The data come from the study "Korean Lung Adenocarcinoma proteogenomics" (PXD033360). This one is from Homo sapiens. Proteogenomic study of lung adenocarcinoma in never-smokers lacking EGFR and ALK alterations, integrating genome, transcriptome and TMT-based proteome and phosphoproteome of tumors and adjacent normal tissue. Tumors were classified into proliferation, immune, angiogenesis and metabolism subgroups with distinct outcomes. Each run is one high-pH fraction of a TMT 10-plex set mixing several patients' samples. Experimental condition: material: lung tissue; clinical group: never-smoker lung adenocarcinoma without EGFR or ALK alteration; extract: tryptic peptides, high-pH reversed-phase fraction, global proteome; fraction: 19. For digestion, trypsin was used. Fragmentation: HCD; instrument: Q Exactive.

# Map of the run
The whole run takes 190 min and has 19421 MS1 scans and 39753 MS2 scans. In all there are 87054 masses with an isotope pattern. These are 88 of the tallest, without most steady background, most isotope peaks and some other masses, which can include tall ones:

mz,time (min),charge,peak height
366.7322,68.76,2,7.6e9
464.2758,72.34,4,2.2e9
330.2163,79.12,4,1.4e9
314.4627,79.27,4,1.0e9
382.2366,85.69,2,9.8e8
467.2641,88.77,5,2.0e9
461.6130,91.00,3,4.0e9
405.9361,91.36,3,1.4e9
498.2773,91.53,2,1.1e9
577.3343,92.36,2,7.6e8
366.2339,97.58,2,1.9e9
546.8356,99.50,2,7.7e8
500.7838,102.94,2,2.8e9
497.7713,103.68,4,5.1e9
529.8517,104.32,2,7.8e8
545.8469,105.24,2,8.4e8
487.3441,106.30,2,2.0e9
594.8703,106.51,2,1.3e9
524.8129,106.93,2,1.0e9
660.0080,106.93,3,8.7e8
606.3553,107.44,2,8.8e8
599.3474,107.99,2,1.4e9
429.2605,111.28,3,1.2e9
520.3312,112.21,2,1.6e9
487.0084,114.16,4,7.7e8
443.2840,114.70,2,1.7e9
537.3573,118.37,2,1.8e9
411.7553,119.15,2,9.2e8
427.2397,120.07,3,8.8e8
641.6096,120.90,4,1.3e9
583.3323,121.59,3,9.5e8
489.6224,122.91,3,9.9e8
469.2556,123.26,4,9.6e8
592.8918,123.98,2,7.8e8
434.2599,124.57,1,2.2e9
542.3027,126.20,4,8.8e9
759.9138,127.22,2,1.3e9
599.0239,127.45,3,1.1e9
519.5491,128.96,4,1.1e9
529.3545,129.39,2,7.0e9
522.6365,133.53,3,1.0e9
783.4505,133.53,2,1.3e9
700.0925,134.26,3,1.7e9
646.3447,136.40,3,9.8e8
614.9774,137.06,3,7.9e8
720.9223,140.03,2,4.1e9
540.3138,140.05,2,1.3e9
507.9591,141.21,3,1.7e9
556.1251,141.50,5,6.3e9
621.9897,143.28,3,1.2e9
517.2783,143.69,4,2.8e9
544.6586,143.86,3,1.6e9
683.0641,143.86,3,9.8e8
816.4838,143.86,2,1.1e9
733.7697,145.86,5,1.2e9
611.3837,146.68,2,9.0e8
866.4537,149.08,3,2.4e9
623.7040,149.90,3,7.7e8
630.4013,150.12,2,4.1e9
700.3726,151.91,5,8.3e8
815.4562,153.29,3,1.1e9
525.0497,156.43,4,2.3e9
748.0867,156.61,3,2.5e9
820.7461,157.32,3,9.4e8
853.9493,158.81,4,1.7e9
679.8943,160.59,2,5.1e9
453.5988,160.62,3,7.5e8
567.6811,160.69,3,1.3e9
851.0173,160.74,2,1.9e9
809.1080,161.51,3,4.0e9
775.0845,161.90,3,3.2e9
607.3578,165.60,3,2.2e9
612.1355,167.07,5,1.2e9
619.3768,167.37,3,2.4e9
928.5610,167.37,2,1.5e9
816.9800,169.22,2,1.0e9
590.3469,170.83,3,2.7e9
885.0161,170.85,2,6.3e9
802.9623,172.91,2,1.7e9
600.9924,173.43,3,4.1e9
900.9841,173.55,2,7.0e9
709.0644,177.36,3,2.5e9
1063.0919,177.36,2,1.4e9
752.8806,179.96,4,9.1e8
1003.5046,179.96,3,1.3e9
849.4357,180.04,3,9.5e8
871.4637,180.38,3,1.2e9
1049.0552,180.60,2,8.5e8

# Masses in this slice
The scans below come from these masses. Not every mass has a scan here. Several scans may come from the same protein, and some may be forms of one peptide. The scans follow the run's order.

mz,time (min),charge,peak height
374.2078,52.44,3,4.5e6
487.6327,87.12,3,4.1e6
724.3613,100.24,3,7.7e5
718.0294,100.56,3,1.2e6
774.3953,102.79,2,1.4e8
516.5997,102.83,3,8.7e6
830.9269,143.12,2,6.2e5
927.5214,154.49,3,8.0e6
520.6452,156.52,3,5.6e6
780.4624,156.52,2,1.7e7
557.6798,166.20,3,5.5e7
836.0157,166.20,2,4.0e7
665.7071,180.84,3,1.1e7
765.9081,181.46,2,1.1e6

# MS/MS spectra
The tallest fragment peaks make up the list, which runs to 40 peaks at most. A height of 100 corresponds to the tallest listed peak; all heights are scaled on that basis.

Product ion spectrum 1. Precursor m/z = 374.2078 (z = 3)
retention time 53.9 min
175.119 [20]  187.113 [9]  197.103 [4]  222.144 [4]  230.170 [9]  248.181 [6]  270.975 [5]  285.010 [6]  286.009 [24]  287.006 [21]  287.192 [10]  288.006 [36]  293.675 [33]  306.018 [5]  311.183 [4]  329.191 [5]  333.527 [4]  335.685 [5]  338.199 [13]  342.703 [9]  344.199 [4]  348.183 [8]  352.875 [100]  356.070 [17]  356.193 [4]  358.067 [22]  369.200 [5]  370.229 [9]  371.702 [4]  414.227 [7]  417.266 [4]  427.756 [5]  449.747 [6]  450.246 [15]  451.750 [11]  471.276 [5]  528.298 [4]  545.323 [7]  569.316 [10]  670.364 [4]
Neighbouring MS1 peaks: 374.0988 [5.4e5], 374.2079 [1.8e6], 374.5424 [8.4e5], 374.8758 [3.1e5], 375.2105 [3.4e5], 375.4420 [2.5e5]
ID: (tmt)-GM(ox)TGRPTR (high)
What each peak is: 175.119 -> y1, 187.113 -> y3^2+, 293.675 -> y5^2+, 344.199 -> y6^2+, 287.192 -> b1, 356.193 -> y3-17, 569.316 -> y5-17, 670.364 -> y6-17, 335.685 -> y6-17^2+, 370.229 -> b2-64, 471.276 -> b3-64, 528.298 -> b4-64, 414.227 -> b6-18^2+, 352.875 -> precursor-64^3+, 311.183 -> internal GRP, 230.170 -> intact tag

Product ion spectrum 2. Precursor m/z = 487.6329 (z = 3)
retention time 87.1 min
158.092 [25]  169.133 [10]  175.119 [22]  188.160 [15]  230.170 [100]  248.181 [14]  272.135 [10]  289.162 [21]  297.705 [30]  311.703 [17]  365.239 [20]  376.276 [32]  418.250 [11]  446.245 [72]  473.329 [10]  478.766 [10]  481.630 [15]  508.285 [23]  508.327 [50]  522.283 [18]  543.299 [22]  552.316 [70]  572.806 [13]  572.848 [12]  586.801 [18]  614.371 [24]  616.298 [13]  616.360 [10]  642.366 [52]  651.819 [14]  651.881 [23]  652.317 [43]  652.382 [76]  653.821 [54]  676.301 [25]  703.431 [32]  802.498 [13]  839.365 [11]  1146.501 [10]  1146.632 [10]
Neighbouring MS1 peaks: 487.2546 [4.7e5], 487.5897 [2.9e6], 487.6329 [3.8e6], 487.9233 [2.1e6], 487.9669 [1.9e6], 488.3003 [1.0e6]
ID: (tmt)-SEPVVSTRK(tmt) (medium)
What each peak is: 376.276 -> y1, 508.327 -> y7^2+, 572.848 -> y8^2+, 446.245 -> b2, 543.299 -> b3, 642.366 -> b4, 703.431 -> y4-17, 802.498 -> y5-17, 418.250 -> a2, 614.371 -> a4, 481.630 -> precursor-18^3+, 230.170 -> intact tag

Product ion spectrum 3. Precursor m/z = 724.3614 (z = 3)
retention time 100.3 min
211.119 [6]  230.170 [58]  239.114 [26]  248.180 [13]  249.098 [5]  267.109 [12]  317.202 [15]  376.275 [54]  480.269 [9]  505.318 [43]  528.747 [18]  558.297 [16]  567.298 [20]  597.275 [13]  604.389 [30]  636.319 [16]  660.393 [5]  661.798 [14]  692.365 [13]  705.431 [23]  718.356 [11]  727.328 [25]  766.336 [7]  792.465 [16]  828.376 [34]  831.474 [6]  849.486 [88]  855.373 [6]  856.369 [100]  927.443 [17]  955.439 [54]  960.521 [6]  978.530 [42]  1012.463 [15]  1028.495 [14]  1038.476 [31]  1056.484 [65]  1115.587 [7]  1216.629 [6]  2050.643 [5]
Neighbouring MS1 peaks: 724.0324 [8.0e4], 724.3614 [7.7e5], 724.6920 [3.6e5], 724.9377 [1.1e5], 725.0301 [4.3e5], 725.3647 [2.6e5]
ID: (tmt)-SYSC(cam)Q(deam)VTHEGSTVEK(tmt) (high)
What each peak is: 376.275 -> y1, 505.318 -> y2, 604.389 -> y3, 705.431 -> y4, 792.465 -> y5, 849.486 -> y6, 978.530 -> y7, 1115.587 -> y8, 558.297 -> y8^2+, 1216.629 -> y9, 317.202 -> b1, 480.269 -> b2, 567.298 -> b3, 727.328 -> b4, 856.369 -> b5, 955.439 -> b6, 1056.484 -> b7, 597.275 -> b8^2+, 661.798 -> b9^2+, 831.474 -> y6-18, 960.521 -> y7-18, 1038.476 -> b7-18, 828.376 -> a5, 927.443 -> a6, 1028.495 -> a7, 718.356 -> precursor-18^3+, 211.119 -> internal TH-28, 239.114 -> internal TH, 249.098 -> internal HE-18, 267.109 -> internal HE, 230.170 -> intact tag

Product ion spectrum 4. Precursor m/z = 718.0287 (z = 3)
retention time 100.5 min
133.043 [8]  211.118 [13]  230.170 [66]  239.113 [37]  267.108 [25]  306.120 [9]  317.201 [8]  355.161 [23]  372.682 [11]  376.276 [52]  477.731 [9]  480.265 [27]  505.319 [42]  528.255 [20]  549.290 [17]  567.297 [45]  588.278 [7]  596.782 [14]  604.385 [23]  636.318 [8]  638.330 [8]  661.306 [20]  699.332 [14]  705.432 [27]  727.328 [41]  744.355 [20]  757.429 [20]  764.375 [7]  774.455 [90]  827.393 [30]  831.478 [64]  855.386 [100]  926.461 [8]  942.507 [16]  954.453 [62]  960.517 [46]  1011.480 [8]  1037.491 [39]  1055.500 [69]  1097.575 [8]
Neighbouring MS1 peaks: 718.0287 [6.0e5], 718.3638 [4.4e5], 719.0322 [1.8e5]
Compared with scan 3, the neutral mass is about 19.00 Da lighter. The peaks in common include that scan's b1, b2, b3, b4, y1, y2, y3 and y4.
ID: (tmt)-SYSC(cam)QVTHEGS(-h2o)TVEK(tmt) (fairly high)
What each peak is: 376.276 -> y1, 505.319 -> y2, 604.385 -> y3, 705.432 -> y4, 774.455 -> y5, 831.478 -> y6, 960.517 -> y7, 1097.575 -> y8, 549.290 -> y8^2+, 317.201 -> b1, 480.265 -> b2, 567.297 -> b3, 727.328 -> b4, 855.386 -> b5, 954.453 -> b6, 1055.500 -> b7, 596.782 -> b8^2+, 661.306 -> b9^2+, 757.429 -> y5-17, 942.507 -> y7-18, 1037.491 -> b7-18, 699.332 -> a4, 827.393 -> a5, 926.461 -> a6, 211.118 -> internal TH-28, 239.113 -> internal TH, 267.108 -> internal HE, 133.043 -> imm. C(cam), 230.170 -> intact tag

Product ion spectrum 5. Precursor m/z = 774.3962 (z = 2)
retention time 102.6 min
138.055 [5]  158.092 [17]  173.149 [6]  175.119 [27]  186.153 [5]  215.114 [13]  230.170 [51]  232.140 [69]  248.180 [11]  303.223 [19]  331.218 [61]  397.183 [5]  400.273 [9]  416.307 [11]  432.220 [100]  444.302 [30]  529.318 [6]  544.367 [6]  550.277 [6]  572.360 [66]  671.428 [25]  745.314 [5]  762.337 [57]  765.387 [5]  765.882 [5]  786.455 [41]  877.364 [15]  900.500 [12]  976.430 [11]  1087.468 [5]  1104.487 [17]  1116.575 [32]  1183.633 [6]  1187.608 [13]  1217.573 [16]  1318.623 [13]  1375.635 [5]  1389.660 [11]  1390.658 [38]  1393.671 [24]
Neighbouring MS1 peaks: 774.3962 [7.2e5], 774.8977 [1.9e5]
ID: (tmt)-TIQVDNTDAEGR (high)
What each peak is: 175.119 -> y1, 232.140 -> y2, 432.220 -> y4, 762.337 -> y7, 877.364 -> y8, 976.430 -> y9, 1104.487 -> y10, 1217.573 -> y11, 331.218 -> b1, 444.302 -> b2, 572.360 -> b3, 671.428 -> b4, 786.455 -> b5, 900.500 -> b6, 1116.575 -> b8, 1187.608 -> b9, 158.092 -> y1-17, 215.114 -> y2-17, 745.314 -> y7-17, 1087.468 -> y10-17, 303.223 -> a1, 416.307 -> a2, 544.367 -> a3, 765.387 -> precursor-18^2+, 765.882 -> precursor-17^2+, 230.170 -> intact tag

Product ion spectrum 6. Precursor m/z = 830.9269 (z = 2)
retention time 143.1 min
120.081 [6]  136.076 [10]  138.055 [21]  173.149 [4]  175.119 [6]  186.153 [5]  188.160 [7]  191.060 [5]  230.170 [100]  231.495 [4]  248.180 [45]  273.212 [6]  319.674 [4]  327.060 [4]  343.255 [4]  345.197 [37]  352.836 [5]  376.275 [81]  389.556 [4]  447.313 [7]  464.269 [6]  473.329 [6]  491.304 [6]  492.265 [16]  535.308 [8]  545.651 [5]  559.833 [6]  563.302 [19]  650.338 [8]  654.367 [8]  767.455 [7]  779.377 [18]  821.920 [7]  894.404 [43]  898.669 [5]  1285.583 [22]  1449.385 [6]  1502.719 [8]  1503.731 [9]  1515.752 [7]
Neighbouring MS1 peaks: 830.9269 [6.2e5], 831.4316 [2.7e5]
ID: (tmt)-DFASEDIYDK(tmt) (high)
What each peak is: 376.275 -> y1, 491.304 -> y2, 654.367 -> y3, 767.455 -> y4, 345.197 -> b1, 492.265 -> b2, 563.302 -> b3, 650.338 -> b4, 779.377 -> b5, 894.404 -> b6, 1285.583 -> b9, 464.269 -> a2, 535.308 -> a3, 821.920 -> precursor-18^2+, 120.081 -> imm. F, 136.076 -> imm. Y, 230.170 -> intact tag

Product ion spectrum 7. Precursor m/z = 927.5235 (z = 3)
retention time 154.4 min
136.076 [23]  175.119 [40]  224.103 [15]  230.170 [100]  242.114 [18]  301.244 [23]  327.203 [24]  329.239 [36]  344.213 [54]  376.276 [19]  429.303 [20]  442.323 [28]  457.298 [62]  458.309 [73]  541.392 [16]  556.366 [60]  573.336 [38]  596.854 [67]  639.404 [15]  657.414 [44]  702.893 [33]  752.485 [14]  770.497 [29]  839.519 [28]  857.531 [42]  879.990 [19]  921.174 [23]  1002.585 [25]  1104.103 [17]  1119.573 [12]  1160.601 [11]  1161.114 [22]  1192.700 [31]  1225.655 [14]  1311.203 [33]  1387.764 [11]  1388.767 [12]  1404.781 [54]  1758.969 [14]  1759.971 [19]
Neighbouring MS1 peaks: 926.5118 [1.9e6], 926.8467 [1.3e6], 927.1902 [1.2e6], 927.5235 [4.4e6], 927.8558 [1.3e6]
ID: (tmt)-NLVTISYPSGIPDGQLQAYRK(tmt) as its M+2 isotope (high)
What each peak is: 376.276 -> y1, 1192.700 -> y8, 596.854 -> y8^2+, 1404.781 -> y10, 702.893 -> y10^2+, 1758.969 -> y14, 879.990 -> y14^2+, 344.213 -> b1, 457.298 -> b2, 556.366 -> b3, 657.414 -> b4, 770.497 -> b5, 857.531 -> b6, 1387.764 -> y10-17, 639.404 -> b4-18, 752.485 -> b5-18, 839.519 -> b6-18, 1002.585 -> b7-18, 429.303 -> a2, 921.174 -> precursor-17^3+, 224.103 -> internal PSG-18, 242.114 -> internal PSG, 136.076 -> imm. Y, 230.170 -> intact tag, 1388.767 -> y10-17 isotope, 1759.971 -> y14 isotope

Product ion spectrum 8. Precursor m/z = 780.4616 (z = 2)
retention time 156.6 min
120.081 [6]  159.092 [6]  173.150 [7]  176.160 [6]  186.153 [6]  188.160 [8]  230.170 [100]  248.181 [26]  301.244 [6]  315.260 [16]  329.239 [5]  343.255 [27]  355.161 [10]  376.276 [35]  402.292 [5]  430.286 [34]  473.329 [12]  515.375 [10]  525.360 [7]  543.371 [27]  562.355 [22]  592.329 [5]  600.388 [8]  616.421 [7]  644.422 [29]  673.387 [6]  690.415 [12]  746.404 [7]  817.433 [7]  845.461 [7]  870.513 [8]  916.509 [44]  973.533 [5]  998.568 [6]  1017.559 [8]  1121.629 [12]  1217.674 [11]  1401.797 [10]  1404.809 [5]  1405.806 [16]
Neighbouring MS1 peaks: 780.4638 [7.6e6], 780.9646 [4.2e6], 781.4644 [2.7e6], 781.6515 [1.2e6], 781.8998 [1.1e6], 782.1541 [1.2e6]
ID: (tmt)-LSLTPEQWK(tmt) (high)
What each peak is: 376.276 -> y1, 562.355 -> y2, 690.415 -> y3, 916.509 -> y5, 1017.559 -> y6, 1217.674 -> y8, 343.255 -> b1, 430.286 -> b2, 543.371 -> b3, 644.422 -> b4, 870.513 -> b6, 998.568 -> b7, 673.387 -> y3-17, 525.360 -> b3-18, 315.260 -> a1, 402.292 -> a2, 515.375 -> a3, 616.421 -> a4, 355.161 -> internal PEQ, 159.092 -> imm. W, 230.170 -> intact tag

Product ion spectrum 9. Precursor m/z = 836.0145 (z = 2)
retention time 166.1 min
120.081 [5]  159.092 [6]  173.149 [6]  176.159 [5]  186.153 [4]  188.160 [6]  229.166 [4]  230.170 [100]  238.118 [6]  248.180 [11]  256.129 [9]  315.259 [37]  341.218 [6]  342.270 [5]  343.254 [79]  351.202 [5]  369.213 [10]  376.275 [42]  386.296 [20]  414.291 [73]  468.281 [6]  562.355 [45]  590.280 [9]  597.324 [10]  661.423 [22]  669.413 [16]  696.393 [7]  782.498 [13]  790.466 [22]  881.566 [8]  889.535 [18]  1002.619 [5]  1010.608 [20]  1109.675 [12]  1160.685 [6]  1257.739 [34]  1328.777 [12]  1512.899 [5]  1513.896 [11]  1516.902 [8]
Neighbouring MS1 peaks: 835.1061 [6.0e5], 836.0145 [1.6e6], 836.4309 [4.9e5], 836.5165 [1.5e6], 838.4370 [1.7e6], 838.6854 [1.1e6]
ID: (tmt)-LAPGTIVEVWK(tmt) (high)
What each peak is: 376.275 -> y1, 562.355 -> y2, 661.423 -> y3, 790.466 -> y4, 889.535 -> y5, 1002.619 -> y6, 1160.685 -> y8, 1257.739 -> y9, 1328.777 -> y10, 343.254 -> b1, 414.291 -> b2, 669.413 -> b5, 782.498 -> b6, 881.566 -> b7, 1010.608 -> b8, 1109.675 -> b9, 315.259 -> a1, 386.296 -> a2, 238.118 -> internal PGT-18, 256.129 -> internal PGT, 369.213 -> internal PGTI, 468.281 -> internal PGTIV, 597.324 -> internal PGTIVE, 159.092 -> imm. W, 230.170 -> intact tag

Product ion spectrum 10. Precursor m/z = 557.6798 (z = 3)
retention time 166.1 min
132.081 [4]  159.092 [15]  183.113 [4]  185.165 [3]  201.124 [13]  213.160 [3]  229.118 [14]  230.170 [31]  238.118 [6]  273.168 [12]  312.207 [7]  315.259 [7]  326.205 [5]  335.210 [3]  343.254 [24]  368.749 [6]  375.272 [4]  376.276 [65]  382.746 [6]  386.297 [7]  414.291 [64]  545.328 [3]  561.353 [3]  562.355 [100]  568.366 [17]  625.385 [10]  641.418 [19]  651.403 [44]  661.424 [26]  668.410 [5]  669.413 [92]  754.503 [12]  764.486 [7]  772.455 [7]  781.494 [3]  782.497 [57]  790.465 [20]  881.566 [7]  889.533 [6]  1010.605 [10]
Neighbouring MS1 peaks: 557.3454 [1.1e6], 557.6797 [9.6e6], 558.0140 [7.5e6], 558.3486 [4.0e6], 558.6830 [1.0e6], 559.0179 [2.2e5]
Same neutral mass as scan 9, at another charge and at about the same time. The peaks in common include scan 9's b6, b7, b8, y1, y2, y3, y4 and y5.
ID: (tmt)-LAPGTIVEVWK(tmt) (high)
What each peak is: 376.276 -> y1, 562.355 -> y2, 661.424 -> y3, 790.465 -> y4, 889.533 -> y5, 343.254 -> b1, 414.291 -> b2, 568.366 -> b4, 669.413 -> b5, 782.497 -> b6, 881.566 -> b7, 1010.605 -> b8, 545.328 -> y2-17, 273.168 -> y2-17^2+, 772.455 -> y4-18, 651.403 -> b5-18, 764.486 -> b6-18, 315.259 -> a1, 386.297 -> a2, 641.418 -> a5, 754.503 -> a6, 185.165 -> internal IV-28, 201.124 -> internal VE-28, 213.160 -> internal IV, 229.118 -> internal VE, 159.092 -> imm. W, 230.170 -> intact tag

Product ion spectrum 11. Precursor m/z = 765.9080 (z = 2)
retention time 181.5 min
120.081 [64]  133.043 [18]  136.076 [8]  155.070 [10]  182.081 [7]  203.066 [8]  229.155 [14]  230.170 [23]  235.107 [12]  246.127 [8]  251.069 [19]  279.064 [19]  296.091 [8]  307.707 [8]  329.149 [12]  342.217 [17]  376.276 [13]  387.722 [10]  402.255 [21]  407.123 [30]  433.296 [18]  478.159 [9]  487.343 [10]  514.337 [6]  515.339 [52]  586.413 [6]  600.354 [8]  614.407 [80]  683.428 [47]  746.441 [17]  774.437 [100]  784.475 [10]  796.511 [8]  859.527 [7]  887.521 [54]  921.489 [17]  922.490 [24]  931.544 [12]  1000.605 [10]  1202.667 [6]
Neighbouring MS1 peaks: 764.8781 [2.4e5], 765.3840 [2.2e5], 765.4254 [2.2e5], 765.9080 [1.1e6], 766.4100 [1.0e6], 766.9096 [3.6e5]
ID: (tmt)-ATLVC(cam)LISDFY (high)
What each peak is: 182.081 -> y1, 329.149 -> y2, 402.255 -> b2, 515.339 -> b3, 614.407 -> b4, 774.437 -> b5, 887.521 -> b6, 1000.605 -> b7, 1202.667 -> b9, 487.343 -> a3, 586.413 -> a4, 746.441 -> a5, 859.527 -> a6, 203.066 -> internal SD, 120.081 -> imm. F, 133.043 -> imm. C(cam), 136.076 -> imm. Y, 230.170 -> intact tag

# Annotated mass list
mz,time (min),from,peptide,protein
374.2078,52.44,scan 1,(tmt)-GM(ox)TGRPTR,LAP3
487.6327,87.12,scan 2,(tmt)-SEPVVSTRK(tmt) (uncertain),"FAM114A2, if the peptide is right"
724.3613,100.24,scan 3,(tmt)-SYSC(cam)Q(deam)VTHEGSTVEK(tmt),IGLC2 (or a close relative)
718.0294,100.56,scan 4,(tmt)-SYSC(cam)QVTHEGS(-h2o)TVEK(tmt),IGLC2 (or a close relative)
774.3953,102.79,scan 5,(tmt)-TIQVDNTDAEGR,LAP3
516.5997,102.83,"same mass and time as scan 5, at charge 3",(tmt)-TIQVDNTDAEGR,LAP3
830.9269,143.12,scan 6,(tmt)-DFASEDIYDK(tmt),HSD17B12
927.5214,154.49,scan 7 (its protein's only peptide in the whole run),(tmt)-NLVTISYPSGIPDGQLQAYRK(tmt) as its M+2 isotope,UFSP2 (rests on one peptide)
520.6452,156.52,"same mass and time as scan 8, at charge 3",(tmt)-LSLTPEQWK(tmt),IGLC2 (or a close relative)
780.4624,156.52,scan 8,(tmt)-LSLTPEQWK(tmt),IGLC2 (or a close relative)
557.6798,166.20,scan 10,(tmt)-LAPGTIVEVWK(tmt),HEXB
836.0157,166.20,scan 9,(tmt)-LAPGTIVEVWK(tmt),HEXB
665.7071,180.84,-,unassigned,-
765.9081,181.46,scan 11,(tmt)-ATLVC(cam)LISDFY,IGLC2 (or a close relative)

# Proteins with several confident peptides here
- Scans 1 and 5: 2 peptides of Cytosol aminopeptidase (LAP3, P28838). These scans cover residues 357-368 and 498-505 of its 519 residues.
- Scans 3, 4, 8 and 11: 3 peptides of Immunoglobulin lambda constant 2 (IGLC2, P0DOY2). These scans cover residues 24-34, 72-80 and 84-98 of its 106 residues. Each could also come from a close relative.